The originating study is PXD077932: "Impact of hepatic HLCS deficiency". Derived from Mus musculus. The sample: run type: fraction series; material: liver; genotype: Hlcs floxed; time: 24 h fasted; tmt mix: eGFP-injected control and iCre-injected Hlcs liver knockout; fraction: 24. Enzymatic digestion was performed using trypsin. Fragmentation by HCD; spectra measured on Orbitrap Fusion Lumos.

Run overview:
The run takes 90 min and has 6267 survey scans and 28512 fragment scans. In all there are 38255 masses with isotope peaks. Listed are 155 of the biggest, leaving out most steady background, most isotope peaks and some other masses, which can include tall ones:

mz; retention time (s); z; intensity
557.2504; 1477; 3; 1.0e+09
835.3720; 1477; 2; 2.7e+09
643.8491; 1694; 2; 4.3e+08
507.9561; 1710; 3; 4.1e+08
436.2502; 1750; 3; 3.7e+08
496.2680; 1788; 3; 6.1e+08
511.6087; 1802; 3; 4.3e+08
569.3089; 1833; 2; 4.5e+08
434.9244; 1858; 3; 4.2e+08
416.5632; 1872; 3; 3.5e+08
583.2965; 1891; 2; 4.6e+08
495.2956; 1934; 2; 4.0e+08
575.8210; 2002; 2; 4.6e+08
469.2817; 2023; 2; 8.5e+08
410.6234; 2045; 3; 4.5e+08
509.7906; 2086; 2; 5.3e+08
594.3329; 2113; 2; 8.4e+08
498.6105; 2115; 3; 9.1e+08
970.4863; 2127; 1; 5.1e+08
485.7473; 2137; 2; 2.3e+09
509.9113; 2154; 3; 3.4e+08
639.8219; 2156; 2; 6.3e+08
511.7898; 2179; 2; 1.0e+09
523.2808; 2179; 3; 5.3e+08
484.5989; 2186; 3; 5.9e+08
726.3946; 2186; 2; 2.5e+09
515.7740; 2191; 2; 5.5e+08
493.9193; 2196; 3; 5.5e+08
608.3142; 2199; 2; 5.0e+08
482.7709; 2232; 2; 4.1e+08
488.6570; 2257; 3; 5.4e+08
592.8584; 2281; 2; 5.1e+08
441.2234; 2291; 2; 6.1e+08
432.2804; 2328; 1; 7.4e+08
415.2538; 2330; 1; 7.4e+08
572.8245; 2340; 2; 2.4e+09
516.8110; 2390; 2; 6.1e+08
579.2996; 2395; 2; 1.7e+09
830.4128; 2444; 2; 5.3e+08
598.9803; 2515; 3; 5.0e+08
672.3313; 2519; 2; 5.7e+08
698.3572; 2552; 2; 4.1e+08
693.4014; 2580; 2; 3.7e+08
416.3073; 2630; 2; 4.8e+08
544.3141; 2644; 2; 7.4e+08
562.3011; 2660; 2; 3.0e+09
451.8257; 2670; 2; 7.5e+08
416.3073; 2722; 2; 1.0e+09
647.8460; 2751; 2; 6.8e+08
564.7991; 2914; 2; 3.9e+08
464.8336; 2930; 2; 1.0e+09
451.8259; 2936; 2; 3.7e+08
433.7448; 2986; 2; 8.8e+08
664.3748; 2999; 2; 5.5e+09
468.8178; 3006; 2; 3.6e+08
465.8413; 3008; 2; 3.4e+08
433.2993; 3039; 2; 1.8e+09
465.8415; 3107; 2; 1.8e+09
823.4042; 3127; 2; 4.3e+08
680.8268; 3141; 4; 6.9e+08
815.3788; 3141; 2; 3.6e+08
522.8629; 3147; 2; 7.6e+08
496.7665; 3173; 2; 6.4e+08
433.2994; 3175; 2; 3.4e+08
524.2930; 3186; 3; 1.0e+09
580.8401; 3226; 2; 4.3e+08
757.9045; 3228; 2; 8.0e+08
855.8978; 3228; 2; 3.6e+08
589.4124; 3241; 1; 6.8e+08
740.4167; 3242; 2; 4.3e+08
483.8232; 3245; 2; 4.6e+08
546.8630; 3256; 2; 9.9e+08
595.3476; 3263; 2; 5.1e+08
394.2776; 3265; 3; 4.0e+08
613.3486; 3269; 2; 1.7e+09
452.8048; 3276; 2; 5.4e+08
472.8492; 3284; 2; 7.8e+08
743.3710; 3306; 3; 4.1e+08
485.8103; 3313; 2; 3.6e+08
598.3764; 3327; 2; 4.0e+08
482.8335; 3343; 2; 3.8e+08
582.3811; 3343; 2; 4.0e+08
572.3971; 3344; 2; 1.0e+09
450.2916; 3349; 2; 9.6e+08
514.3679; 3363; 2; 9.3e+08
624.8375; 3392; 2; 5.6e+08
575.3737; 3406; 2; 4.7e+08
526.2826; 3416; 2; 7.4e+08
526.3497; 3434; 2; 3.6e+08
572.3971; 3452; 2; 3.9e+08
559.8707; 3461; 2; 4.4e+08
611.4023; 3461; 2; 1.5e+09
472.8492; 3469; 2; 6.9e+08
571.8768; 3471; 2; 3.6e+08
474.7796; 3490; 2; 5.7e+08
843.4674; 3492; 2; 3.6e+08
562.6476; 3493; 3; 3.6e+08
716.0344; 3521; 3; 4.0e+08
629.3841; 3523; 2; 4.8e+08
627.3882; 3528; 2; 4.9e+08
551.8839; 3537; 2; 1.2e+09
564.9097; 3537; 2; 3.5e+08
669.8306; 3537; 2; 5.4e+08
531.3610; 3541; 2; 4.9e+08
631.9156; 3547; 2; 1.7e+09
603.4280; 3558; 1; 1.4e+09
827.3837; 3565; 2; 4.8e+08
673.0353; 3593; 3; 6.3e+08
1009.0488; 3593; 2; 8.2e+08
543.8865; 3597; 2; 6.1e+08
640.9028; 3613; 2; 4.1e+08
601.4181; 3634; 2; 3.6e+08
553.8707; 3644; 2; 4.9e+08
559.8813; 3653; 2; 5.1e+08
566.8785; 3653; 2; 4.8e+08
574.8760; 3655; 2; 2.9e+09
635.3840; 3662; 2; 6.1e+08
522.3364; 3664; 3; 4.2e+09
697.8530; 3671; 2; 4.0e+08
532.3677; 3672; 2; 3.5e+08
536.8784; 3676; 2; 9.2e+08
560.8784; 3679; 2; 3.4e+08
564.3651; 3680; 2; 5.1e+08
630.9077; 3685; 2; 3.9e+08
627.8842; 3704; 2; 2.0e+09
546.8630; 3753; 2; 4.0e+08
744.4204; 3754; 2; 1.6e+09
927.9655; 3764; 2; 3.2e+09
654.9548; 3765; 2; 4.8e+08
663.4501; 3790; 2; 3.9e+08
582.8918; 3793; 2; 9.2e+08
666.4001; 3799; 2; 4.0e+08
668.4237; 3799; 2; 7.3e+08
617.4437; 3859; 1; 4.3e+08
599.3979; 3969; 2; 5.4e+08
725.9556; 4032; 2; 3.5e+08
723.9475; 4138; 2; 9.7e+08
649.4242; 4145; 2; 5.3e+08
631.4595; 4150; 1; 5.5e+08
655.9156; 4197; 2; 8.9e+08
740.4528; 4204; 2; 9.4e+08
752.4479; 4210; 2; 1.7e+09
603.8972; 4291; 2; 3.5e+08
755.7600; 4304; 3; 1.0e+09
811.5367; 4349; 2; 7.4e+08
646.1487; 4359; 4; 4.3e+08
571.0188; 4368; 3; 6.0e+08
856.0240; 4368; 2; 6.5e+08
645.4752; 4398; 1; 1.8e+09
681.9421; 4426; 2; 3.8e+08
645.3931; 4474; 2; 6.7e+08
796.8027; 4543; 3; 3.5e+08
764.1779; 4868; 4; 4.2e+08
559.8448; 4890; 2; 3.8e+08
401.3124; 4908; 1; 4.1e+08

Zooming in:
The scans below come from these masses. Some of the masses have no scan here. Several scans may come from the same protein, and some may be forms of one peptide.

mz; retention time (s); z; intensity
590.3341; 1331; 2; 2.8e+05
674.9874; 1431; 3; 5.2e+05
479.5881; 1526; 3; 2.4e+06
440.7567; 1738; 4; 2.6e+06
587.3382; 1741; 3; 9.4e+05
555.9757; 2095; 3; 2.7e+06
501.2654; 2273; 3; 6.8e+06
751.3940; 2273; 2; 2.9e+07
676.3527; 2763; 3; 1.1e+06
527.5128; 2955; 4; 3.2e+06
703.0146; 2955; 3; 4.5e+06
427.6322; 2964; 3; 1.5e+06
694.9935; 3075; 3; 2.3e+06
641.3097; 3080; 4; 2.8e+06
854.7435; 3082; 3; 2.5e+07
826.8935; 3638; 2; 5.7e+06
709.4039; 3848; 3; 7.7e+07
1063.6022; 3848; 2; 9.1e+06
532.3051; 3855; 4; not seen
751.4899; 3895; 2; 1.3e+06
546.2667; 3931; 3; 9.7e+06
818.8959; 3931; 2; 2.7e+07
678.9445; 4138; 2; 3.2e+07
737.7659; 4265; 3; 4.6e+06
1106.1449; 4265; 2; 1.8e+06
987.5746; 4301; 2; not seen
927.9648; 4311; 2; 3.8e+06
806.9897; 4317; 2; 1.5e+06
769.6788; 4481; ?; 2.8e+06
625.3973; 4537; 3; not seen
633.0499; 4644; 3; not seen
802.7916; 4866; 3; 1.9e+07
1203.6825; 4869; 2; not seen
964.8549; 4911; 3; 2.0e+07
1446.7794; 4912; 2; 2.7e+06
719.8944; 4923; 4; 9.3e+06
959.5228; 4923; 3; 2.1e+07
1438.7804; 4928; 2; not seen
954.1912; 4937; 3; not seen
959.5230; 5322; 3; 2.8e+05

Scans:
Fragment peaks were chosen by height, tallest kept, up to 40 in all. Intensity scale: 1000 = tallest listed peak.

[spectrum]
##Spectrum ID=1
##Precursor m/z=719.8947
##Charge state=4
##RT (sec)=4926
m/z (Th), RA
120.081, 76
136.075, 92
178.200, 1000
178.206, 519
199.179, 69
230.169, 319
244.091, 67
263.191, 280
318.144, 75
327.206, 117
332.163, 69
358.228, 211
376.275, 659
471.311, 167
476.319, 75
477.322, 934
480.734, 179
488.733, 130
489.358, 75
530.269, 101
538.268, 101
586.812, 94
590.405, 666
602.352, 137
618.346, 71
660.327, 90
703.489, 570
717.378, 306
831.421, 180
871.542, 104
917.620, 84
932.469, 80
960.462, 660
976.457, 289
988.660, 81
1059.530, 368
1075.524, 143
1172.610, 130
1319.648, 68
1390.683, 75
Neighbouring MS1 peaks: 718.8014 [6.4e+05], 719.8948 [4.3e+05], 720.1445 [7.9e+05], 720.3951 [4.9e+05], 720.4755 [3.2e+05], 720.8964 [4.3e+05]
Peak identities:
120.08  immonium F
136.08  immonium Y
230.17  intact tag
244.09  internal NE
332.16  internal LM(ox)A
358.23  b1
376.28  y1
471.31  b2
477.32  y2
590.41  y3
602.35  b3
703.49  y4
717.38  b4
831.42  b5
917.62  y6
932.47  a6
960.46  b6
988.66  y7
1059.53  b7
1172.61  b8
1319.65  b9
1390.68  b10
Call: (tmt)-QLMDNEVLM(ox)AFTSYATIILTK(tmt) [0.99]
Protein: Microsomal glutathione S-transferase 1 (Mgst1, Q91VS7)

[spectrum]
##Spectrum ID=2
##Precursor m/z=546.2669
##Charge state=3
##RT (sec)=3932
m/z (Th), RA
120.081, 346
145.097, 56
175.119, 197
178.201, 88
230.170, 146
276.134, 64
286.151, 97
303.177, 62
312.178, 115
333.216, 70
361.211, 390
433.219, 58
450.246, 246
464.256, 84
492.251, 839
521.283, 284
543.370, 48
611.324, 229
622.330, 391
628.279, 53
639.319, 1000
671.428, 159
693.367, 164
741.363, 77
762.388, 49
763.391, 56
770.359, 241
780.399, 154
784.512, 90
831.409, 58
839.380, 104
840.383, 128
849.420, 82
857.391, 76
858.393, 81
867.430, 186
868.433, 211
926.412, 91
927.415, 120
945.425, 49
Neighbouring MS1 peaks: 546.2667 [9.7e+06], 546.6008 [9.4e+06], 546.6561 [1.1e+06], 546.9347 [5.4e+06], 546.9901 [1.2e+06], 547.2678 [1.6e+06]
Peak identities:
120.08  immonium F
175.12  y1
230.17  intact tag
276.13  internal FQ
286.15  y2-NH3
303.18  y2
333.22  a1
361.21  b1
433.22  y3-NH3
450.25  y3
464.26  a2
492.25  b2
521.28  y4
611.32  a3
622.33  y5
639.32  b3
693.37  y6
762.39  y7-H2O
770.36  b4
780.40  y7
839.38  b5-H2O
849.42  y8-H2O
857.39  b5
858.39  b5 isotope
867.43  y8
926.41  b6-H2O
Call: (tmt)-MMFMSSATAFQR [0.99]
Protein: Microsomal glutathione S-transferase 1 (Mgst1, Q91VS7)

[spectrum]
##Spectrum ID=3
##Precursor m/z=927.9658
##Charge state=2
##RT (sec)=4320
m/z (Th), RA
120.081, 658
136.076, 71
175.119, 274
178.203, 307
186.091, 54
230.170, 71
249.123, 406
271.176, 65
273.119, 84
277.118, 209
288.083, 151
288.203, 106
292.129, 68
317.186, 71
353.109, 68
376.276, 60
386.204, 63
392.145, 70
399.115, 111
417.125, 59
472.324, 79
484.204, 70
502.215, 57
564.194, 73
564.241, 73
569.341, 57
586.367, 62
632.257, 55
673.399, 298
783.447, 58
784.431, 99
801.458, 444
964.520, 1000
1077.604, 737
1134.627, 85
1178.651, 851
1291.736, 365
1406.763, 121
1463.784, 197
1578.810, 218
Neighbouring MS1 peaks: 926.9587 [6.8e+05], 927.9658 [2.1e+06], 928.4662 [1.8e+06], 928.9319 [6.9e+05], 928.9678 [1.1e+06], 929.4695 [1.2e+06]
Peak identities: no ion series assigned
Call: no peptide assigned

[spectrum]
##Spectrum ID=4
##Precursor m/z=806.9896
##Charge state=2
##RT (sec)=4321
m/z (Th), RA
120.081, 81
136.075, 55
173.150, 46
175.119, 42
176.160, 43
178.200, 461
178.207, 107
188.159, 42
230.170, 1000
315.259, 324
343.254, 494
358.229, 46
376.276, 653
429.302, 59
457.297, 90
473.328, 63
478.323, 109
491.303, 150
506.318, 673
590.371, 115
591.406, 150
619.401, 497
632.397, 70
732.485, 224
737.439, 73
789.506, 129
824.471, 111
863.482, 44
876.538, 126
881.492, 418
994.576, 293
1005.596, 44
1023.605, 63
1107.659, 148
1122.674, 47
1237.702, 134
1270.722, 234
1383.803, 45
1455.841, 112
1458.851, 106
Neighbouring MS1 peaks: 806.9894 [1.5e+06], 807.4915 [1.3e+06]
Peak identities:
120.08  immonium F
136.08  immonium Y
230.17  intact tag
315.26  a1
343.25  b1
376.28  y1
478.32  a2
491.30  y2
506.32  b2
590.37  y3
591.41  a3
619.40  b3
732.49  b4
737.44  y4
789.51  b5
824.47  y5
863.48  y6-H2O
876.54  b6
881.49  y6
994.58  y7
1005.60  b7-H2O
1023.61  b7
1107.66  y8
1122.67  b8
1237.70  b9
1270.72  y9
Call: (tmt)-IYIIGSFVDK(tmt) [0.99]
Protein: tRNA methyltransferase 10 homolog C (Trmt10c, Q3UFY8)

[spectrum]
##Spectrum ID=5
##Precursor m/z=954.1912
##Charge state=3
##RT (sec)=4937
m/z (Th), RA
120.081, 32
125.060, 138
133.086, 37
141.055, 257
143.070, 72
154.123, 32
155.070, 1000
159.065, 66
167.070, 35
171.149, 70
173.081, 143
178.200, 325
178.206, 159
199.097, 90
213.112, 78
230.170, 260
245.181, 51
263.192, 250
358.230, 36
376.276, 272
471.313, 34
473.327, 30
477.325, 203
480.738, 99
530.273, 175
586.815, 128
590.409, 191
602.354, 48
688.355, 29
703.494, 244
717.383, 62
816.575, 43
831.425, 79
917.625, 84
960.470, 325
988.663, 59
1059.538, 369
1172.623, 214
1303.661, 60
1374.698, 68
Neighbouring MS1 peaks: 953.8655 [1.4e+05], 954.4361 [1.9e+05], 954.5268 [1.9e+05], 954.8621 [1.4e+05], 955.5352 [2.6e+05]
Relative to scan 1, the neutral mass is about 16.00 Da lighter. Shared peaks include that scan's b7, b8, y1, y2, y3, y4, y6 and y7. Shifted by that mass: that scan's b9 to 1303.66, b10 to 1374.70.
Peak identities:
120.08  immonium F
230.17  intact tag
358.23  b1
376.28  y1
471.31  b2
477.33  y2
590.41  y3
602.35  b3
703.49  y4
717.38  b4
816.58  y5
831.43  b5
917.63  y6
960.47  b6
988.66  y7
1059.54  b7
1172.62  b8
1303.66  b9
1374.70  b10
Call: (tmt)-QLMDNEVLMAFTSYATIILTK(tmt) [0.99]
Protein: Microsomal glutathione S-transferase 1 (Mgst1, Q91VS7)

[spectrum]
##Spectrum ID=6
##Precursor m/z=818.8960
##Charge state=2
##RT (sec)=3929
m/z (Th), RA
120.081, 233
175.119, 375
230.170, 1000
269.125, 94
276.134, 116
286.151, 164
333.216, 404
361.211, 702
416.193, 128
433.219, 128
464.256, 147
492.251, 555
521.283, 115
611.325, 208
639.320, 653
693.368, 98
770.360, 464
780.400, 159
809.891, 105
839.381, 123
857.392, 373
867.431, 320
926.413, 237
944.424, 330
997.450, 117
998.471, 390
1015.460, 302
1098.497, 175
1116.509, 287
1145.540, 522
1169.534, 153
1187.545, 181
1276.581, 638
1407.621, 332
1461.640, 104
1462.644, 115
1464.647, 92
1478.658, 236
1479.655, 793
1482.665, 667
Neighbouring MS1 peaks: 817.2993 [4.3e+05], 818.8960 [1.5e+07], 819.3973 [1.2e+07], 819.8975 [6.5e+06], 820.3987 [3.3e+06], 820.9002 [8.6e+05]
Same neutral mass as scan 2, in a different charge state and at about the same time. Shared peaks include that scan's b3, b4, b5, y1, y4, y6, y7 and y8.
Peak identities:
120.08  immonium F
175.12  y1
230.17  intact tag
276.13  internal FQ
286.15  y2-NH3
333.22  a1
361.21  b1
433.22  y3-NH3
464.26  a2
492.25  b2
521.28  y4
611.33  a3
639.32  b3
693.37  y6
770.36  b4
780.40  y7
809.89  prec-H2O++
839.38  b5-H2O
857.39  b5
867.43  y8
926.41  b6-H2O
944.42  b6
997.45  b7-H2O
998.47  y9
1015.46  b7
1098.50  b8-H2O
1116.51  b8
1145.54  y10
1169.53  b9-H2O
1187.55  b9
1276.58  y11
Call: (tmt)-MMFMSSATAFQR [0.99]
Protein: Microsomal glutathione S-transferase 1 (Mgst1, Q91VS7)

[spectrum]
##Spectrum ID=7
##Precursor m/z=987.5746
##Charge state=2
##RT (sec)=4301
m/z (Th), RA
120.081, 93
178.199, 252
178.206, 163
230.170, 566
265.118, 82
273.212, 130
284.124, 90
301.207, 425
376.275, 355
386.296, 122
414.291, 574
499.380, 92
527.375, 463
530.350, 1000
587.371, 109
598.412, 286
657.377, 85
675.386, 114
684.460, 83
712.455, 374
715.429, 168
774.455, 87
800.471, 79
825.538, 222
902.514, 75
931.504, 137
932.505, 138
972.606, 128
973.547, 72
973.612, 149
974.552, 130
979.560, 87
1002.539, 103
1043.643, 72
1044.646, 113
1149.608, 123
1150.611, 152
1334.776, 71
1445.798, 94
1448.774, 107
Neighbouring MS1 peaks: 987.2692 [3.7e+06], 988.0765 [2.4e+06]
Peak identities:
120.08  immonium F
230.17  intact tag
273.21  a1
301.21  b1
376.28  y1
386.30  a2
414.29  b2
499.38  a3
527.38  b3
530.35  y3
598.41  b4
684.46  a5
712.46  b5
715.43  y5
825.54  b6
931.50  y7
932.51  y7 isotope
972.61  b7
973.61  b7 isotope
1002.54  y8
1043.64  b8
1149.61  y9
1150.61  y9 isotope
Call: (tmt)-ALLANLFASEGQPGK(tmt) [0.99]
Protein: Ester hydrolase C11orf54 homolog (Q91V76)

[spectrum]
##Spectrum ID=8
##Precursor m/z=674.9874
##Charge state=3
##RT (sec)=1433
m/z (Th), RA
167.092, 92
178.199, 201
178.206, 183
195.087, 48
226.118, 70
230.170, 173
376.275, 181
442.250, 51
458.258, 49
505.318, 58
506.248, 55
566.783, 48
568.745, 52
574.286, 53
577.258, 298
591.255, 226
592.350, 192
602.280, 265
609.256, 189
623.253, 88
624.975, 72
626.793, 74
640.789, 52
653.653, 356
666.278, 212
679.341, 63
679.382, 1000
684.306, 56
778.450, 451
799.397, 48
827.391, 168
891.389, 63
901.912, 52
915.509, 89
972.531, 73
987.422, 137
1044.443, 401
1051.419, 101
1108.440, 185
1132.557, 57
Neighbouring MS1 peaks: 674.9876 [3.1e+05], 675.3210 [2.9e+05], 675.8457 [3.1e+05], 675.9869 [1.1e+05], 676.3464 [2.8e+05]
Peak identities:
167.09  internal GH-CO
195.09  internal GH
226.12  internal PQ
230.17  intact tag
376.28  y1
442.25  b2-CH4SO
458.26  y6++
505.32  y2
506.25  b2
566.78  y8++
592.35  y3
602.28  b3-CH4SO
623.25  b8++
653.65  prec-CH4SO+++
666.28  b3
679.34  y10++
679.38  y4
778.45  y5
827.39  b5-CH4SO
891.39  b5
915.51  y6
972.53  y7
987.42  b6-CH4SO
1044.44  b7-CH4SO
1051.42  b6
1108.44  b7
1132.56  y8
Call: (tmt)-M(ox)EC(cam)PQC(cam)GHVSSEK(tmt) [0.99]
Protein: E3 ubiquitin-protein ligase RNF213 (Rnf213, E9Q555)

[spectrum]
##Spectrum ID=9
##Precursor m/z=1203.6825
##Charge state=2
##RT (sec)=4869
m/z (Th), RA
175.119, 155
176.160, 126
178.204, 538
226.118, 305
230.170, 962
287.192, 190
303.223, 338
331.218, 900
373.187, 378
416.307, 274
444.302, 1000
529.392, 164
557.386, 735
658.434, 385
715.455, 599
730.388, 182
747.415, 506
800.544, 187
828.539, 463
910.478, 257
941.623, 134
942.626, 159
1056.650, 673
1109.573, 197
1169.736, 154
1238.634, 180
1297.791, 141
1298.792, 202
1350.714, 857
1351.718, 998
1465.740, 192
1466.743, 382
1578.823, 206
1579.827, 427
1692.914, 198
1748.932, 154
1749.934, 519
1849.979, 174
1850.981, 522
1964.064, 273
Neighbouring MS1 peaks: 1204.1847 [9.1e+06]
Peak identities:
175.12  y1
226.12  internal PQ
230.17  intact tag
303.22  a1
331.22  b1
373.19  internal PQF
416.31  a2
444.30  b2
529.39  a3
557.39  b3
658.43  b4
715.46  b5
730.39  y6-NH3
747.42  y6
800.54  a6
828.54  b6
910.48  y7
941.62  b7
942.63  b7 isotope
1056.65  b8
1109.57  y9
1169.74  b9
1297.79  b10
1298.79  b10 isotope
1350.71  y11
1351.72  y11 isotope
1465.74  y12
1578.82  y13
1748.93  y15
1849.98  y16
Call: (tmt)-TLLTGLLDLQAQYPQFISR [0.99]
Protein: 4-aminobutyrate aminotransferase, mitochondrial (Abat, P61922)

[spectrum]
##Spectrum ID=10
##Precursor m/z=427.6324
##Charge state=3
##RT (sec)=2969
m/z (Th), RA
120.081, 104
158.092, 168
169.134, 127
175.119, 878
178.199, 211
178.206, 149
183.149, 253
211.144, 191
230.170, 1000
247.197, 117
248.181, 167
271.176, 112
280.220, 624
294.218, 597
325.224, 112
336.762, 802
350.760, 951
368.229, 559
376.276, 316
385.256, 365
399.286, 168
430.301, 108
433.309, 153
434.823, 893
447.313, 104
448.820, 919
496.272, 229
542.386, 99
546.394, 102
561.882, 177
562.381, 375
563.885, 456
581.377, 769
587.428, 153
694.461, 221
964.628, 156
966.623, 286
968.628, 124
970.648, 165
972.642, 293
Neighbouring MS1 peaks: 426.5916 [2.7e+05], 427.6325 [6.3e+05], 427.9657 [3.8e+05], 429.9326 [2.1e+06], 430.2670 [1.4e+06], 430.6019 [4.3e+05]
Peak identities:
158.09  y1-NH3
175.12  y1
183.15  internal IP-CO
211.14  internal IP
230.17  intact tag
271.18  y2-NH3
294.22  b1++
350.76  b2++
368.23  y3-NH3
385.26  y3
399.29  b3++
448.82  b4++
581.38  y5
587.43  b1
694.46  y6
Call: (tmt)-K(tmt)IPVPLR [0.99]
Protein: Eukaryotic translation initiation factor 2 subunit 3, Y-linked (Eif2s3y, Q9Z0N2)

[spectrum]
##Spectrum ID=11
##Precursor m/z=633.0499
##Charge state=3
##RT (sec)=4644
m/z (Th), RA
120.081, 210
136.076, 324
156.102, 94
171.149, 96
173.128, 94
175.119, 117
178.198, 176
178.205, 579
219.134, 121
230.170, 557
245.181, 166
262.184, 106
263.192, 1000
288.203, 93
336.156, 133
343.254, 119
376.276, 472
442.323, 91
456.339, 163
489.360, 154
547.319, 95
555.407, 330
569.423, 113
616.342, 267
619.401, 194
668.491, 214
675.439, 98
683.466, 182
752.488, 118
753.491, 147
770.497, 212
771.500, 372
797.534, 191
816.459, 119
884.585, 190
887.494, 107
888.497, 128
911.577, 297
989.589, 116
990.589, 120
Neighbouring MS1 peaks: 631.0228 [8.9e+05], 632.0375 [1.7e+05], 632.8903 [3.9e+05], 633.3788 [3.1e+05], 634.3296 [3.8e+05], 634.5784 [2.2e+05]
Peak identities: no ion series assigned
Call: no reliable match

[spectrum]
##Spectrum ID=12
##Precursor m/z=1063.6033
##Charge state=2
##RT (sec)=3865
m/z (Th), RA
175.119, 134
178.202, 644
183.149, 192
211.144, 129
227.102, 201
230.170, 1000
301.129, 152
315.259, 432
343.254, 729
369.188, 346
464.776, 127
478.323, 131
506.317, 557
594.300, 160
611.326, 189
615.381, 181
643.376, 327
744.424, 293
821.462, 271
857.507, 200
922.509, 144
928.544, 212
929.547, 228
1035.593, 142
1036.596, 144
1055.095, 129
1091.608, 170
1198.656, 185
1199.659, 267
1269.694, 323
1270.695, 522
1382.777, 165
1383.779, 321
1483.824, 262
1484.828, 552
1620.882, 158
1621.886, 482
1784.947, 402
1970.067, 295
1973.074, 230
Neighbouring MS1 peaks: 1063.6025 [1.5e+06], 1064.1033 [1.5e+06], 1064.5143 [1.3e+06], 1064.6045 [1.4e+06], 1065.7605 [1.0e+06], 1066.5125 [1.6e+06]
Peak identities:
175.12  y1
183.15  internal PL-CO
211.14  internal PL
230.17  intact tag
301.13  internal YH
315.26  a1
343.25  b1
369.19  y3-NH3
478.32  a2
506.32  b2
594.30  y5-NH3
611.33  y5
615.38  a3
643.38  b3
744.42  b4
821.46  y7
857.51  b5
922.51  y8
928.54  b6
929.55  b6 isotope
1035.59  y9
1036.60  y9 isotope
1055.10  prec-NH3++
1091.61  b7
1198.66  y10
1199.66  y10 isotope
1269.69  y11
1382.78  y12
1483.82  y13
1620.88  y14
Call: (tmt)-IYHTIAYLTPLPQPNR [0.99]
Protein: Microsomal glutathione S-transferase 1 (Mgst1, Q91VS7)

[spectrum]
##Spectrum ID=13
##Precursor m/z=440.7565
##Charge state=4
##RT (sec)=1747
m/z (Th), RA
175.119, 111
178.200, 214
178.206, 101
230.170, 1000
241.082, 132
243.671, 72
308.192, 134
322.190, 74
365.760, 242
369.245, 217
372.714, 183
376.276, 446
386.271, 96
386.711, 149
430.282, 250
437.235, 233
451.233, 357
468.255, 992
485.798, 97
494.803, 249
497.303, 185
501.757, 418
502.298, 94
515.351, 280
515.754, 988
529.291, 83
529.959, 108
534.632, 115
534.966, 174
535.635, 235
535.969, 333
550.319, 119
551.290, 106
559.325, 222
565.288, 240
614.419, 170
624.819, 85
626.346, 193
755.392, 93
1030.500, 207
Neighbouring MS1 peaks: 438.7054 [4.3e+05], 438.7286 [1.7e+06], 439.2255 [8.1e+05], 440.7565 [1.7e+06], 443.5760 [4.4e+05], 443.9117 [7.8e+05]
Peak identities:
230.17  intact tag
322.19  b3++
365.76  y4++
376.28  y1
386.27  b1
386.71  b4++
430.28  y5++
451.23  b5++
485.80  y6-H2O++
494.80  y6++
497.30  b2-NH3
515.35  y2-NH3
515.75  b6++
550.32  y7-H2O++
559.33  y7++
565.29  b7++
614.42  y3-NH3
626.35  b3-NH3
755.39  b4-NH3
1030.50  b6
Call: (tmt)-RQEEEEVVRK(tmt) [0.99]
Protein: YTH domain-containing family protein 1 (Ythdf1, P59326)

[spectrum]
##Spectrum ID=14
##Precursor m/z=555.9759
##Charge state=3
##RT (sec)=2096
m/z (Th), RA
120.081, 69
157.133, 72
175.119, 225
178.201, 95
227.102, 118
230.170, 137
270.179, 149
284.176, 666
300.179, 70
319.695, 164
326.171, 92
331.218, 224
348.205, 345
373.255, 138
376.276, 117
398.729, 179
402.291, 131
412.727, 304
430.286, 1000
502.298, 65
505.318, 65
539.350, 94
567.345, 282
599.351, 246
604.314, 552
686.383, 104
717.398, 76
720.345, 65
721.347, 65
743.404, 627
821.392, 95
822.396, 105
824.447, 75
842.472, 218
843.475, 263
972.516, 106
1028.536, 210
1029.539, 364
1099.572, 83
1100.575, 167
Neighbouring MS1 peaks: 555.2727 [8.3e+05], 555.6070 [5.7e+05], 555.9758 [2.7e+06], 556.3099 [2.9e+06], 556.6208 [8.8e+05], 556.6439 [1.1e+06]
Peak identities:
175.12  y1
227.10  internal PE
230.17  intact tag
284.18  b3++
300.18  y5++
319.70  b4++
326.17  internal PEV
331.22  b1
348.21  b5++
373.26  y3
402.29  a2
412.73  b6++
430.29  b2
502.30  y4
539.35  a3
567.35  b3
599.35  y5
686.38  y6
743.40  y7
824.45  b6
842.47  y8
1028.54  y10
1099.57  y11
Call: (tmt)-TVHAGEVGSPEVVR [0.99]
Protein: Adenosine deaminase (Ada, P03958)
Apparently also in the isolation window: (tmt)-TSADLQTNAC(cam)VTR (3+, m/z 555.95): b4 604.31, b5 717.40, y6 720.35, y7 821.39

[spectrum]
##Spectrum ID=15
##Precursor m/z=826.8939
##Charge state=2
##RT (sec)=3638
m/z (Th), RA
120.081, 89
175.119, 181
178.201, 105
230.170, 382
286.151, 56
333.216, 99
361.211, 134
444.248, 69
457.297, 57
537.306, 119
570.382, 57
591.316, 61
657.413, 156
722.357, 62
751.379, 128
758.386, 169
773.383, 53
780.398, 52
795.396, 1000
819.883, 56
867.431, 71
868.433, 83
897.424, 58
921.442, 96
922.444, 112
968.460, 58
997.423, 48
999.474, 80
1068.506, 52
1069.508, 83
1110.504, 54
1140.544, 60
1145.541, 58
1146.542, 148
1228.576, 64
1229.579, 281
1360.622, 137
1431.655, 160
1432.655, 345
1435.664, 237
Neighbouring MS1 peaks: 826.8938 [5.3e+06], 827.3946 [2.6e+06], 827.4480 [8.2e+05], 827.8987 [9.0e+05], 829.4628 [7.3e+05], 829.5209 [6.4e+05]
Compared with scan 2, the neutral mass is about 15.99 Da heavier. Shared peaks include that scan's b1, y1, y7 and y8.
Peak identities:
120.08  immonium F
175.12  y1
230.17  intact tag
286.15  y2-NH3
333.22  a1
361.21  b1
444.25  b2-CH4SO
591.32  b3-CH4SO
722.36  b4-CH4SO
780.40  y7
867.43  y8
1068.51  b8-CH4SO
1145.54  y10
1228.58  y11-CH4SO
Call: (tmt)-MM(ox)FMSSATAFQR [0.85]; else none of these [0.15]
Protein: Microsomal glutathione S-transferase 1 (Mgst1, Q91VS7)

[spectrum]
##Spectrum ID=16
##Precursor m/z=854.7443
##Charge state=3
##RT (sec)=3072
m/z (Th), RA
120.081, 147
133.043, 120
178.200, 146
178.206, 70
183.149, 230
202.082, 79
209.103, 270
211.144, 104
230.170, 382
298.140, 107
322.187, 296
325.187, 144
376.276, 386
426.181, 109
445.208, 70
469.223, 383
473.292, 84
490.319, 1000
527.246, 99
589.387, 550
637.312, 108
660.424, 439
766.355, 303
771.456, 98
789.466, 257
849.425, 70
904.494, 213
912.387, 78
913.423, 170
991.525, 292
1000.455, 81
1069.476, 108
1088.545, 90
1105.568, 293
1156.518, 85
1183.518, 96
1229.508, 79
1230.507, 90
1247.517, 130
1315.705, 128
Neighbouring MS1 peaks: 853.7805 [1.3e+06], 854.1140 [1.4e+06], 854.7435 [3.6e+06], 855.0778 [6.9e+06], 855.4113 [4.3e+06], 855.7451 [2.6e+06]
Peak identities:
120.08  immonium F
133.04  immonium C(cam)
183.15  internal PL-CO
202.08  internal NS
209.10  b2
211.14  internal PL
230.17  intact tag
298.14  internal PAE
322.19  b3
325.19  internal PLN
376.28  y1
445.21  internal PAEF
469.22  b4
473.29  y2-NH3
490.32  y2
527.25  internal PLNSD
589.39  y3
637.31  b6
660.42  y4
766.36  b7
771.46  y5-H2O
789.47  y5
849.43  b8-CH4SO
904.49  y6
913.42  b8
991.53  y7
1000.46  b9
1069.48  b10-H2O
1088.55  y8-NH3
1105.57  y8
1183.52  b11-CH4SO
1229.51  b11-H2O
1230.51  b11-H2O isotope
1247.52  b11
1315.71  y10
Call: AHIM(ox)PAEFSSC(cam)PLNSDEAVNK(tmt) [0.99]
Protein: Ester hydrolase C11orf54 homolog (Q91V76)

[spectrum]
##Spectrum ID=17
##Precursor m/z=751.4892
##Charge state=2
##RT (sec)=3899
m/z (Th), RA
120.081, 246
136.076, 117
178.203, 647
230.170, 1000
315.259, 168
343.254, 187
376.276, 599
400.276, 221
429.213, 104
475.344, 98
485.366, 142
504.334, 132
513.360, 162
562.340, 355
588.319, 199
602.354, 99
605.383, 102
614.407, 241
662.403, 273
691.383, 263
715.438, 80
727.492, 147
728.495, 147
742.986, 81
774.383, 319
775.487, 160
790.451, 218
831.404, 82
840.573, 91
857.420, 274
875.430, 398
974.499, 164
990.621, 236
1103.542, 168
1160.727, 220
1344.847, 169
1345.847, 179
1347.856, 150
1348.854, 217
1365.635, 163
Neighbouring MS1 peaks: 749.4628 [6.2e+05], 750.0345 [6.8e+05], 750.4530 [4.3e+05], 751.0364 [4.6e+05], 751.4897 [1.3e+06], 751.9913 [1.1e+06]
Peak identities:
230.17  intact tag
315.26  a1
343.25  b1
376.28  y1
400.28  b2
485.37  a3
504.33  y3
513.36  b3
605.38  y4
614.41  b4
662.40  y5
727.49  b5
775.49  y6
840.57  b6
Call: (tmt)-IGITILGTGAK(tmt) [0.99]
Protein: Acetoacetyl-CoA synthetase (Aacs, Q9D2R0)

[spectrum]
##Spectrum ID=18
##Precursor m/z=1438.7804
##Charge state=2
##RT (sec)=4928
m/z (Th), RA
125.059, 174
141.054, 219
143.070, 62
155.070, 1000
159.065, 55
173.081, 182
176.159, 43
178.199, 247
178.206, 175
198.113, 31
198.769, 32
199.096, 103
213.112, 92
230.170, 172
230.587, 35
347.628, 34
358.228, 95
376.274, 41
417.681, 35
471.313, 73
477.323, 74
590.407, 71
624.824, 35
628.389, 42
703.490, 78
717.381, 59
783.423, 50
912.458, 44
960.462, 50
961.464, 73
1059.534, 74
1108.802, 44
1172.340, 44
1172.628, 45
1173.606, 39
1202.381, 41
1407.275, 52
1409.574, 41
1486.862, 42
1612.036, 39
The same neutral mass as scan 1, at another charge and at about the same time. The peaks in common include scan 1's b4, b6, b7, b8, y1, y2, y3 and y4.
Peak identities:
230.17  intact tag
358.23  b1
376.27  y1
471.31  b2
477.32  y2
590.41  y3
703.49  y4
717.38  b4
960.46  b6
1059.53  b7
1172.63  b8
1486.86  y11
Call: (tmt)-QLMDNEVLM(ox)AFTSYATIILTK(tmt) [0.99]
Protein: Microsomal glutathione S-transferase 1 (Mgst1, Q91VS7)

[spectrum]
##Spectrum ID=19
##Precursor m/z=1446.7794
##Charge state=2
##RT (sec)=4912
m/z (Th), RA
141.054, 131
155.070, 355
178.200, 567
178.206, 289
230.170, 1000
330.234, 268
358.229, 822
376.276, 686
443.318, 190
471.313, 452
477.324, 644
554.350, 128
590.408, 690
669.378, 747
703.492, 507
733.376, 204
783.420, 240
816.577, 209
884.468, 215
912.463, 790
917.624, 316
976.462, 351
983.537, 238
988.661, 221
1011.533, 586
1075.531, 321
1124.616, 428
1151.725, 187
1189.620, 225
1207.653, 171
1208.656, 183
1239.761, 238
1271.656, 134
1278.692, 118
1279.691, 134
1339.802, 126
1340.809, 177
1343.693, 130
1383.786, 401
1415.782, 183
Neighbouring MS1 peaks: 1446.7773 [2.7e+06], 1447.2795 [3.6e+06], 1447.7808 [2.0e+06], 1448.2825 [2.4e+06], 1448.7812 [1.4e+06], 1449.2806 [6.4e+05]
Relative to scan 1, the neutral mass is about 15.99 Da heavier. Shared peaks include that scan's b1, b2, y1, y2, y3, y4, y6 and y7. Moved by the same mass: that scan's b4 to 733.38, b6 to 976.46, b7 to 1075.53.
Peak identities:
230.17  intact tag
330.23  a1
358.23  b1
376.28  y1
443.32  a2
471.31  b2
477.32  y2
554.35  b3-CH4SO
590.41  y3
669.38  b4-CH4SO
703.49  y4
733.38  b4
783.42  b5-CH4SO
816.58  y5
912.46  b6-CH4SO
917.62  y6
976.46  b6
988.66  y7
1011.53  b7-CH4SO
1075.53  b7
1124.62  b8-CH4SO
1151.73  y8
1271.66  b9-CH4SO
1339.80  y10
1340.81  y10 isotope
Call: (tmt)-QLM(ox)DNEVLM(ox)AFTSYATIILTK(tmt) [0.99]
Protein: Microsomal glutathione S-transferase 1 (Mgst1, Q91VS7)

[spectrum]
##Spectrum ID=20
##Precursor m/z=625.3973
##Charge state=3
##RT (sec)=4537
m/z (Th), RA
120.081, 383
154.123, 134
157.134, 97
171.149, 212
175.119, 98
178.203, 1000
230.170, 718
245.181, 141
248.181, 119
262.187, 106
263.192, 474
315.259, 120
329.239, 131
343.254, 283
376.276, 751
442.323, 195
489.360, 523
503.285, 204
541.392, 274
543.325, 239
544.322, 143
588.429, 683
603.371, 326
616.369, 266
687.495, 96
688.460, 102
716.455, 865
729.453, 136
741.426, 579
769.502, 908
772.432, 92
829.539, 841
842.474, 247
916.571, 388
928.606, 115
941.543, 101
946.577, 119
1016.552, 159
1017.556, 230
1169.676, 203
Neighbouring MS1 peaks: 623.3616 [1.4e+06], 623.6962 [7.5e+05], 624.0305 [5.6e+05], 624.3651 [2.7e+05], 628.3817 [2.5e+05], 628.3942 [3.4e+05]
Peak identities:
230.17  intact tag
245.18  y2++
315.26  a1
343.25  b1
376.28  y1
489.36  y2
588.43  y3
603.37  b3
687.50  y4
688.46  a4
716.46  b4
829.54  b5
928.61  b6
946.58  y7
1169.68  b9-H2O
Call: (tmt)-LPYLLVGDSVVLK(tmt) [0.99]
Protein: Protein O-glucosyltransferase 2 (Poglut2, Q9JHP7)

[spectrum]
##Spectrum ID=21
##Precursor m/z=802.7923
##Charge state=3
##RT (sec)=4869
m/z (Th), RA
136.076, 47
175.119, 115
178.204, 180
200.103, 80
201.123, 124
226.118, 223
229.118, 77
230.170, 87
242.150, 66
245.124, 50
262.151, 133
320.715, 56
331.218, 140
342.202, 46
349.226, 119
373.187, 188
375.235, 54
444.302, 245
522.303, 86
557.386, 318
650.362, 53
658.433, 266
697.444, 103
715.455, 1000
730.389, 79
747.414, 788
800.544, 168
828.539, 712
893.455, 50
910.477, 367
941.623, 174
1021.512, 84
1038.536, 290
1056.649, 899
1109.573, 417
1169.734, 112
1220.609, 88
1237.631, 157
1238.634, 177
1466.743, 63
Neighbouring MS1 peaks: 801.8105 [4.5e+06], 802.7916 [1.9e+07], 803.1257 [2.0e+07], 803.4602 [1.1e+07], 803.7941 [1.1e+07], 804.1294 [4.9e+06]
Same neutral mass as scan 9, in a different charge state and at about the same time. Shared peaks include scan 9's b6, b7, b8, b9, y1, y6, y7 and y9.
Peak identities:
136.08  immonium Y
175.12  y1
200.10  internal QA
201.12  internal IS
226.12  internal PQ
229.12  internal LD
230.17  intact tag
242.15  internal LQ
245.12  y2-NH3
262.15  y2
331.22  b1
342.20  internal LLD
373.19  internal PQF
375.24  y3
444.30  b2
522.30  y4
557.39  b3
650.36  y5
658.43  b4
697.44  b5-H2O
715.46  b5
730.39  y6-NH3
747.41  y6
800.54  a6
828.54  b6
893.46  y7-NH3
910.48  y7
941.62  b7
1021.51  y8-NH3
1038.54  y8
1056.65  b8
1109.57  y9
1169.73  b9
1220.61  y10-NH3
1237.63  y10
1238.63  y10 isotope
Call: (tmt)-TLLTGLLDLQAQYPQFISR [0.99]
Protein: 4-aminobutyrate aminotransferase, mitochondrial (Abat, P61922)

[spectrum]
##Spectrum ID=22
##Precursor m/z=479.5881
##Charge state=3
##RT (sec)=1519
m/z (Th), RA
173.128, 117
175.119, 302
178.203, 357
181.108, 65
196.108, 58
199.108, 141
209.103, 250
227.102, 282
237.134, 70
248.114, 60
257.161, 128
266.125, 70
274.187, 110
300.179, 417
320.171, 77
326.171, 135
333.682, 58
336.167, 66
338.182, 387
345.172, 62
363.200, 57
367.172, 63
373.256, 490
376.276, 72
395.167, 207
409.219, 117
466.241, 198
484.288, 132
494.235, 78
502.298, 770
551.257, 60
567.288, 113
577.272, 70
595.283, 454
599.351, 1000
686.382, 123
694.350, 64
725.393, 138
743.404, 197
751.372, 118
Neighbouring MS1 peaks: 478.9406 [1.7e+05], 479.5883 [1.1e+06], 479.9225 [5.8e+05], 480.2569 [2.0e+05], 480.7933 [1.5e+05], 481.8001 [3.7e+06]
Relative to scan 14, the neutral mass is about 229.16 Da lighter. Recurring here: scan 14's y1, y3, y4, y5, y5++, y6 and y7. Moved by the same mass: scan 14's b3 to 338.18, b6 to 595.28.
Peak identities:
173.13  a2
175.12  y1
181.11  internal HA-CO
196.11  b4-H2O++
199.11  internal PE-CO
209.10  internal HA
227.10  internal PE
237.13  internal VH
257.16  y2-NH3
266.13  internal HAG
274.19  y2
300.18  y5++
320.17  b3-H2O
326.17  internal PEV
338.18  b3
363.20  y7-H2O++
373.26  y3
395.17  internal HAGE
409.22  b4
466.24  b5
484.29  y4-H2O
502.30  y4
567.29  a6
577.27  b6-H2O
595.28  b6
599.35  y5
686.38  y6
694.35  b7
725.39  y7-H2O
743.40  y7
751.37  b8
Call: TVHAGEVGSPEVVR [0.99]
Protein: Adenosine deaminase (Ada, P03958)

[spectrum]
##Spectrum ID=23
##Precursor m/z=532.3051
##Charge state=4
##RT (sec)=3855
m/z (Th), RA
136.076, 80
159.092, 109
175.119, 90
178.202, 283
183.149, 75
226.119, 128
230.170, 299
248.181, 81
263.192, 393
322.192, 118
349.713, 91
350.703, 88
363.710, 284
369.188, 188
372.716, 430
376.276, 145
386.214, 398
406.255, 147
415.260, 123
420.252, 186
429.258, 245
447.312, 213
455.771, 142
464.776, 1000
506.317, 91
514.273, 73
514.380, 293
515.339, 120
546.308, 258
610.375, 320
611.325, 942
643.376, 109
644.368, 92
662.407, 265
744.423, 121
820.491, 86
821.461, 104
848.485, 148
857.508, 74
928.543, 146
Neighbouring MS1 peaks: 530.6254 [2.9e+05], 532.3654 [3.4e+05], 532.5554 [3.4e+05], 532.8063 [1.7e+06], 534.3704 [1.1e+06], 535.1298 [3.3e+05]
The same neutral mass as scan 12, at another charge and at about the same time. The peaks in common include that scan's b2, b3, b4, b5, b6, y1, y5 and y7.
Peak identities:
136.08  immonium Y
175.12  y1
226.12  internal PQ
230.17  intact tag
322.19  b3++
363.71  b4-H2O++
369.19  y3-NH3
372.72  b4++
386.21  y3
420.25  b5-H2O++
429.26  b5++
455.77  b6-H2O++
464.78  b6++
506.32  b2
514.27  y4
546.31  b7++
611.33  y5
643.38  b3
644.37  b9-H2O++
744.42  b4
821.46  y7
857.51  b5
928.54  b6
Call: (tmt)-IYHTIAYLTPLPQPNR [0.99]
Protein: Microsomal glutathione S-transferase 1 (Mgst1, Q91VS7)
Apparently also in the isolation window: (tmt)-LATFWHYAK(tmt) (3+, m/z 532.31): y1 376.28, y2 447.31, b3 515.34, y3 610.38, b4 662.41, b5 848.49

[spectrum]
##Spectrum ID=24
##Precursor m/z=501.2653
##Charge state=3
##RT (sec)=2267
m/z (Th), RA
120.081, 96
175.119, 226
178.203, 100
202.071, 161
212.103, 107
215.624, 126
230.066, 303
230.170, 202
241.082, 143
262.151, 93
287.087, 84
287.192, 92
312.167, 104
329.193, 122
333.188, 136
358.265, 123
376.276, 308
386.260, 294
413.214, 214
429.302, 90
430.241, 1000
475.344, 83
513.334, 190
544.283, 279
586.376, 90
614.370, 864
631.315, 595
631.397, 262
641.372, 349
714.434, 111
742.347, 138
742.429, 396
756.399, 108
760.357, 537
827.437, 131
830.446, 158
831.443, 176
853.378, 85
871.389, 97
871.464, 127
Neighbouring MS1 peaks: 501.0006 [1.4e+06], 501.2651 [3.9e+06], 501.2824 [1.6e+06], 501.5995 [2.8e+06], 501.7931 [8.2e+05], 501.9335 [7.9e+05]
Peak identities:
175.12  y1
212.10  internal NP
215.62  y4++
230.17  intact tag
262.15  y2
287.19  b1
333.19  y3
358.27  a2
386.26  b2
413.21  y4-NH3
430.24  y4
544.28  y5
586.38  a4
614.37  b4
631.32  y6
714.43  a5
742.35  y7-H2O
742.43  b5
760.36  y7
871.39  y8-NH3
871.46  b6
Call: (tmt)-GVDLQESNPASR [0.99]
Protein: Ras-related protein Rab-5C (Rab5c, P35278)

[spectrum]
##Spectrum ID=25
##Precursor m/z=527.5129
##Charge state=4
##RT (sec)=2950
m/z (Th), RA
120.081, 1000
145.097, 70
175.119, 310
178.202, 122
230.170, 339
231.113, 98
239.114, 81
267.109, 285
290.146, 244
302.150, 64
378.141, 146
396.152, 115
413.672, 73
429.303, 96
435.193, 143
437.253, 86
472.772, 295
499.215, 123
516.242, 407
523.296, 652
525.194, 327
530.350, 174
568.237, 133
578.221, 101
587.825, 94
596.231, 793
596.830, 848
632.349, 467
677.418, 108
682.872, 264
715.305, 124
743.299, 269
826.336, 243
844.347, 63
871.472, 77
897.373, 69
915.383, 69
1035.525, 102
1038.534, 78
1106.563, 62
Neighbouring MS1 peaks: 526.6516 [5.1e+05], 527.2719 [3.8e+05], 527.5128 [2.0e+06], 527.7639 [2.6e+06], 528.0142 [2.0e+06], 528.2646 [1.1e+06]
Peak identities:
120.08  immonium F
175.12  y1
230.17  intact tag
239.11  a2
267.11  b2
290.15  y2
378.14  b3-H2O
396.15  b3
413.67  b7-H2O++
429.30  internal AK(tmt)
437.25  y5++
472.77  y6++
499.22  y4-NH3
516.24  y4
523.30  y7++
525.19  b4
530.35  internal TAK(tmt)
568.24  a5
578.22  b5-H2O
587.83  y8-H2O++
596.23  b5
596.83  y8++
632.35  y9++
677.42  internal FTAK(tmt)
682.87  y10++
715.31  a6
743.30  b6
826.34  b7-H2O
844.35  b7
897.37  b8-H2O
915.38  b8
Call: HEEEAFTAFTAK(tmt)PEDR [0.99]
Protein: Small ribosomal subunit protein mS34 (Mrps34, Q9JIK9)

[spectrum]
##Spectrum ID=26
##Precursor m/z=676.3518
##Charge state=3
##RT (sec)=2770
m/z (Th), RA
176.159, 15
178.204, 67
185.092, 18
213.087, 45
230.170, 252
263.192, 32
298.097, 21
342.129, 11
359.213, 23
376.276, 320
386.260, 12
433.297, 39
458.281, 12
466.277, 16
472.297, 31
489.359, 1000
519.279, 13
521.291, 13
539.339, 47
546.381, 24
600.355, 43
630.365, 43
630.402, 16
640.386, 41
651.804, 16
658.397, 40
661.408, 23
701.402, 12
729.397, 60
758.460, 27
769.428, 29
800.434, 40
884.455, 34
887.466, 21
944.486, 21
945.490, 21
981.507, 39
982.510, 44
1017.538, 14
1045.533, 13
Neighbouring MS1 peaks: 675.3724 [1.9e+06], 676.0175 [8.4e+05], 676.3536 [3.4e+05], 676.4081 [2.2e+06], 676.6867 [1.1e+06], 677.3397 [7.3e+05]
Peak identities:
230.17  intact tag
342.13  internal PDE
359.21  b1
376.28  y1
472.30  b2
539.34  y2
600.36  b3
640.39  y3
701.40  a4
729.40  b4
769.43  y4
800.43  b5
884.46  y5
887.47  b6
944.49  b7
945.49  b7 isotope
981.51  y6
982.51  y6 isotope
1017.54  a8
1045.53  b8
Call: (tmt)-ELQEASGTPDETYK(tmt) via the M+1 peak [0.99]
Protein: E3 ubiquitin-protein ligase RNF213 (Rnf213, E9Q555)

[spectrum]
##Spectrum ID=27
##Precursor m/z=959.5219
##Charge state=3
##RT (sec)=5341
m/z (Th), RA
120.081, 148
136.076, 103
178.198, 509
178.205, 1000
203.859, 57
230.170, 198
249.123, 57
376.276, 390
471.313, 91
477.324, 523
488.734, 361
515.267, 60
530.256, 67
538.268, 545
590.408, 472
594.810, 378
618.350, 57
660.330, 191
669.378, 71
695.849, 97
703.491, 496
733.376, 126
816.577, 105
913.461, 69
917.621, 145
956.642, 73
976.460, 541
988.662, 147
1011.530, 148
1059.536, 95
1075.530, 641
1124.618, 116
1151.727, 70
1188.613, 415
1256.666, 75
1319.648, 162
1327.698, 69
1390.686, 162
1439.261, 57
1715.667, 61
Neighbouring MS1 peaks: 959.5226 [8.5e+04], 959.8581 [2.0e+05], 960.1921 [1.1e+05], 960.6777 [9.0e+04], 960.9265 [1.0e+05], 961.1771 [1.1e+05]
The same neutral mass as scan 18, in a different charge state, but 7 min later. A modification may sit on another residue here, which would move the fragments between the two sites. The peaks in common include that scan's b2, y1, y2, y3 and y4.
Peak identities:
120.08  immonium F
136.08  immonium Y
230.17  intact tag
249.12  internal FT
376.28  y1
471.31  b2
477.32  y2
590.41  y3
618.35  b3
669.38  b4-CH4SO
703.49  y4
733.38  b4
816.58  y5
917.62  y6
976.46  b6
988.66  y7
1011.53  b7-CH4SO
1075.53  b7
1124.62  b8-CH4SO
1151.73  y8
1188.61  b8
1319.65  b9
1390.69  b10
Call: (tmt)-QLM(ox)DNEVLMAFTSYATIILTK(tmt) [0.99]
Protein: Microsomal glutathione S-transferase 1 (Mgst1, Q91VS7)

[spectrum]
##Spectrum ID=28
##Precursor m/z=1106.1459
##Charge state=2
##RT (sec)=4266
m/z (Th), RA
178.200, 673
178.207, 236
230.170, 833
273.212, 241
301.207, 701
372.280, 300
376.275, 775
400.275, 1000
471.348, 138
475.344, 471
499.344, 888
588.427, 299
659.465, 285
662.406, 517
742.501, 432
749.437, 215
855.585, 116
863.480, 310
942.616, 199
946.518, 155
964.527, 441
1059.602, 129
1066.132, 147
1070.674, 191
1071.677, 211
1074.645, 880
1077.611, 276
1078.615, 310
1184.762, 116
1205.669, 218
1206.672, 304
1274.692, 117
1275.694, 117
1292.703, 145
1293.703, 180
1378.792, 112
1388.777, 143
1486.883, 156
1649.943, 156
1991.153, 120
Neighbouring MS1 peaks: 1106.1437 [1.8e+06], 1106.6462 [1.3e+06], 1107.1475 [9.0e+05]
Peak identities:
230.17  intact tag
273.21  a1
301.21  b1
372.28  a2
376.28  y1
400.28  b2
471.35  a3
475.34  y2
499.34  b3
588.43  y3
659.47  y4
662.41  b4
742.50  y5-CH4SO
749.44  b5
855.59  y6-CH4SO
863.48  b6
942.62  y7-CH4SO
946.52  b7-H2O
964.53  b7
1059.60  b8-H2O
1070.67  y8-CH4SO
1071.68  y8-CH4SO isotope
1077.61  b8
1078.62  b8 isotope
1205.67  b9
1206.67  b9 isotope
1274.69  b10-H2O
1275.69  b10-H2O isotope
1292.70  b10
1293.70  b10 isotope
Call: (tmt)-AVVYSNTIQSIM(ox)AIVK(tmt) [0.99]
Protein: Guanine nucleotide-binding protein G(i) subunit alpha-2 (Gnai2, P08752)

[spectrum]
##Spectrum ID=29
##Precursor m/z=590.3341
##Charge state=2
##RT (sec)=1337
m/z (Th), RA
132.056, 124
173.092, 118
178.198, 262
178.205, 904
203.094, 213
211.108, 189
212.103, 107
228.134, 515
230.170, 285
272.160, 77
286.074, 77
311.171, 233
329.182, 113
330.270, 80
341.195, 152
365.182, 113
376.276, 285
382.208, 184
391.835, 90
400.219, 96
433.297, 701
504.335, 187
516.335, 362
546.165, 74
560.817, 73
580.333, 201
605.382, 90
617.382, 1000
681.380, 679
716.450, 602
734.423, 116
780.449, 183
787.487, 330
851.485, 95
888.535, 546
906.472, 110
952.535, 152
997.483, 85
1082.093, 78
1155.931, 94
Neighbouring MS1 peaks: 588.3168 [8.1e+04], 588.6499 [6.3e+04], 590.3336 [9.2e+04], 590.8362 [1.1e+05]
Peak identities:
211.11  b2-NH3
228.13  b2
230.17  intact tag
272.16  internal TAV
311.17  b3-H2O
329.18  b3
341.20  y4++
376.28  y1
382.21  b4-H2O
400.22  b4
433.30  y2
516.34  y3-CH4SO
580.33  y3
617.38  y4-CH4SO
681.38  y4
716.45  y5-CH4SO
780.45  y5
787.49  y6-CH4SO
851.49  y6
888.54  y7-CH4SO
952.54  y7
Call: VQTAVTM(ox)GK(tmt) [0.99]
Protein: Charged multivesicular body protein 1B1 (Chmp1b1, Q99LU0) (or a close relative)

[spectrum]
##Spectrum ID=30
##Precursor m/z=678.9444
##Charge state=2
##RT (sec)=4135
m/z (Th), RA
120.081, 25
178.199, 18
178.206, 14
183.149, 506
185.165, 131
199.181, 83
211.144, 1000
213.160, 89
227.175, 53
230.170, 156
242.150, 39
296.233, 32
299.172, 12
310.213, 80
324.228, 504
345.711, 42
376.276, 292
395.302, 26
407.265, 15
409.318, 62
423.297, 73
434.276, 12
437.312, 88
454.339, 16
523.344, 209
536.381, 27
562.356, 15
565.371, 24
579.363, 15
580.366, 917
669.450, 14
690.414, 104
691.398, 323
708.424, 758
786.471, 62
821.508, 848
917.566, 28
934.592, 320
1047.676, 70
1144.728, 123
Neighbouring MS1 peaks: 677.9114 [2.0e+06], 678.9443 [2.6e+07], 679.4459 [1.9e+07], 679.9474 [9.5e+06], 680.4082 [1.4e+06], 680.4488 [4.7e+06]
Peak identities:
120.08  immonium F
183.15  internal IP-CO
185.17  a2
199.18  internal LI-CO
211.14  internal IP
213.16  b2
227.18  internal LI
230.17  intact tag
242.15  internal IQ
299.17  internal IQG
310.21  b3
324.23  internal IPL
376.28  y1
395.30  a4
423.30  b4
437.31  internal IPLI
523.34  y2
536.38  b5
562.36  y3-H2O
565.37  internal PLIIQ
580.37  y3
690.41  y4-H2O
691.40  y4-NH3
708.42  y4
821.51  y5
917.57  y6-NH3
934.59  y6
1047.68  y7
1144.73  y8
Call: VIPLIIQGFK(tmt) [0.99]
Protein: Selenide, water dikinase 1 (Sephs1, Q8BH69)

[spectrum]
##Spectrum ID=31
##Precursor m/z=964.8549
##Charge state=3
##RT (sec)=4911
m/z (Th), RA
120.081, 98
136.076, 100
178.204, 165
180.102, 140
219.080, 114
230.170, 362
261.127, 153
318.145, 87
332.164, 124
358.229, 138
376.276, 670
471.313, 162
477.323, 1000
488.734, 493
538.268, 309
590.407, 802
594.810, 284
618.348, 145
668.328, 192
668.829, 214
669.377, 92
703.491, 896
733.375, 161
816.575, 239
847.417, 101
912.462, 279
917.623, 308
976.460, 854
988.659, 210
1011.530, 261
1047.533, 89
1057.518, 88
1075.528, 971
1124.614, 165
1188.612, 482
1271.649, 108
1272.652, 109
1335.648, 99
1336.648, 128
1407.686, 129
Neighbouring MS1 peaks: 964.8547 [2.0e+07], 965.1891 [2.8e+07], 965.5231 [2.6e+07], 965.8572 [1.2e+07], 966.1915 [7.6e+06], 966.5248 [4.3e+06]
The same neutral mass as scan 19, at another charge and at about the same time. Recurring here: scan 19's b7, y1, y2, y3, y4, y5, y6 and y7.
Peak identities:
120.08  immonium F
136.08  immonium Y
219.08  internal M(ox)A
230.17  intact tag
261.13  internal LM(ox)
332.16  internal LM(ox)A
358.23  b1
376.28  y1
471.31  b2
477.32  y2
590.41  y3
618.35  b3
669.38  b4-CH4SO
703.49  y4
733.38  b4
816.58  y5
847.42  b5
912.46  b6-CH4SO
917.62  y6
976.46  b6
988.66  y7
1011.53  b7-CH4SO
1047.53  a7
1057.52  b7-H2O
1075.53  b7
1124.61  b8-CH4SO
1188.61  b8
1271.65  b9-CH4SO
1272.65  b9-CH4SO isotope
1335.65  b9
1336.65  b9 isotope
Call: (tmt)-QLM(ox)DNEVLM(ox)AFTSYATIILTK(tmt) [0.99]
Protein: Microsomal glutathione S-transferase 1 (Mgst1, Q91VS7)

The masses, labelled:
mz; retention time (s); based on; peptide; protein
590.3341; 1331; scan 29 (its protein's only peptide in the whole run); VQTAVTM(ox)GK(tmt); Chmp1b1 (or a close relative) (rests on one peptide)
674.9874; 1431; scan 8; (tmt)-M(ox)EC(cam)PQC(cam)GHVSSEK(tmt); Rnf213
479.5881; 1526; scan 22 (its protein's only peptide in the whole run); TVHAGEVGSPEVVR; Ada (rests on one peptide)
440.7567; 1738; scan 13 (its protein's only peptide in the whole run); (tmt)-RQEEEEVVRK(tmt); Ythdf1 (rests on one peptide)
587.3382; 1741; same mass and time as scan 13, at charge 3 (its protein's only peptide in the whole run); (tmt)-RQEEEEVVRK(tmt); Ythdf1 (rests on one peptide)
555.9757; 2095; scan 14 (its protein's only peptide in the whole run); (tmt)-TVHAGEVGSPEVVR; Ada (rests on one peptide)
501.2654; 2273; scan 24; (tmt)-GVDLQESNPASR; Rab5c
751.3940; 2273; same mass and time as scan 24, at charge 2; (tmt)-GVDLQESNPASR; Rab5c
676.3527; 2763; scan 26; (tmt)-ELQEASGTPDETYK(tmt) via the M+1 peak; Rnf213
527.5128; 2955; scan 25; HEEEAFTAFTAK(tmt)PEDR; Mrps34
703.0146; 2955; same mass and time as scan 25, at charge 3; HEEEAFTAFTAK(tmt)PEDR; Mrps34
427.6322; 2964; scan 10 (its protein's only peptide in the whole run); (tmt)-K(tmt)IPVPLR; Eif2s3y (rests on one peptide)
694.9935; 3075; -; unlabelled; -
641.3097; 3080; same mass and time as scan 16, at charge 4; AHIM(ox)PAEFSSC(cam)PLNSDEAVNK(tmt); Ester hydrolase C11orf54 homolog (Q91V76)
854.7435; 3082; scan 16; AHIM(ox)PAEFSSC(cam)PLNSDEAVNK(tmt); Ester hydrolase C11orf54 homolog (Q91V76)
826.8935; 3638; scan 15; (tmt)-MM(ox)FMSSATAFQR; Mgst1
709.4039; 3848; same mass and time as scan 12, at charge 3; (tmt)-IYHTIAYLTPLPQPNR; Mgst1
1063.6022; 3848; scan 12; (tmt)-IYHTIAYLTPLPQPNR; Mgst1
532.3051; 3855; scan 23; (tmt)-IYHTIAYLTPLPQPNR; Mgst1
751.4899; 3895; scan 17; (tmt)-IGITILGTGAK(tmt); Aacs
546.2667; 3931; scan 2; (tmt)-MMFMSSATAFQR; Mgst1
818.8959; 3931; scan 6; (tmt)-MMFMSSATAFQR; Mgst1
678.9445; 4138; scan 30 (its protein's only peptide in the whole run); VIPLIIQGFK(tmt); Sephs1 (rests on one peptide)
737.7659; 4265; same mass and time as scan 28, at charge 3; (tmt)-AVVYSNTIQSIM(ox)AIVK(tmt); Gnai2
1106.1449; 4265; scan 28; (tmt)-AVVYSNTIQSIM(ox)AIVK(tmt); Gnai2
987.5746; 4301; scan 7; (tmt)-ALLANLFASEGQPGK(tmt); Ester hydrolase C11orf54 homolog (Q91V76)
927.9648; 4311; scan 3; unlabelled; -
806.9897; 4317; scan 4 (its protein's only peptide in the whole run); (tmt)-IYIIGSFVDK(tmt); Trmt10c (rests on one peptide)
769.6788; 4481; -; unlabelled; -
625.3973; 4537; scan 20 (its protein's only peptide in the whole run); (tmt)-LPYLLVGDSVVLK(tmt); Poglut2 (rests on one peptide)
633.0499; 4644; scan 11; unlabelled; -
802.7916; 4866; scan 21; (tmt)-TLLTGLLDLQAQYPQFISR; Abat
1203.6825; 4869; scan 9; (tmt)-TLLTGLLDLQAQYPQFISR; Abat
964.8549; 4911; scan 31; (tmt)-QLM(ox)DNEVLM(ox)AFTSYATIILTK(tmt); Mgst1
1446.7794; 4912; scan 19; (tmt)-QLM(ox)DNEVLM(ox)AFTSYATIILTK(tmt); Mgst1
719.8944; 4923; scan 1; (tmt)-QLMDNEVLM(ox)AFTSYATIILTK(tmt); Mgst1
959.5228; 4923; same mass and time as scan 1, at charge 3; (tmt)-QLMDNEVLM(ox)AFTSYATIILTK(tmt); Mgst1
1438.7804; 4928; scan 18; (tmt)-QLMDNEVLM(ox)AFTSYATIILTK(tmt); Mgst1
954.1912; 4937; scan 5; (tmt)-QLMDNEVLMAFTSYATIILTK(tmt); Mgst1
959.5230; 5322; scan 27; (tmt)-QLM(ox)DNEVLMAFTSYATIILTK(tmt); Mgst1

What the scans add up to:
- Scans 1, 2, 5, 6, 12, 15, 18, 19, 23, 27 and 31: 3 peptides of Microsomal glutathione S-transferase 1 (Mgst1, Q91VS7). These scans cover residues 6-38 and 115-130 of its 155 residues.
- Scans 7 and 16: 2 peptides of Ester hydrolase C11orf54 homolog (Q91V76). These scans cover residues 155-169 and 216-236 of its 315 residues.
- Scans 8 and 26: 2 peptides of E3 ubiquitin-protein ligase RNF213 (Rnf213, E9Q555). These scans cover residues 1-13 and 3743-3756 of its 5148 residues.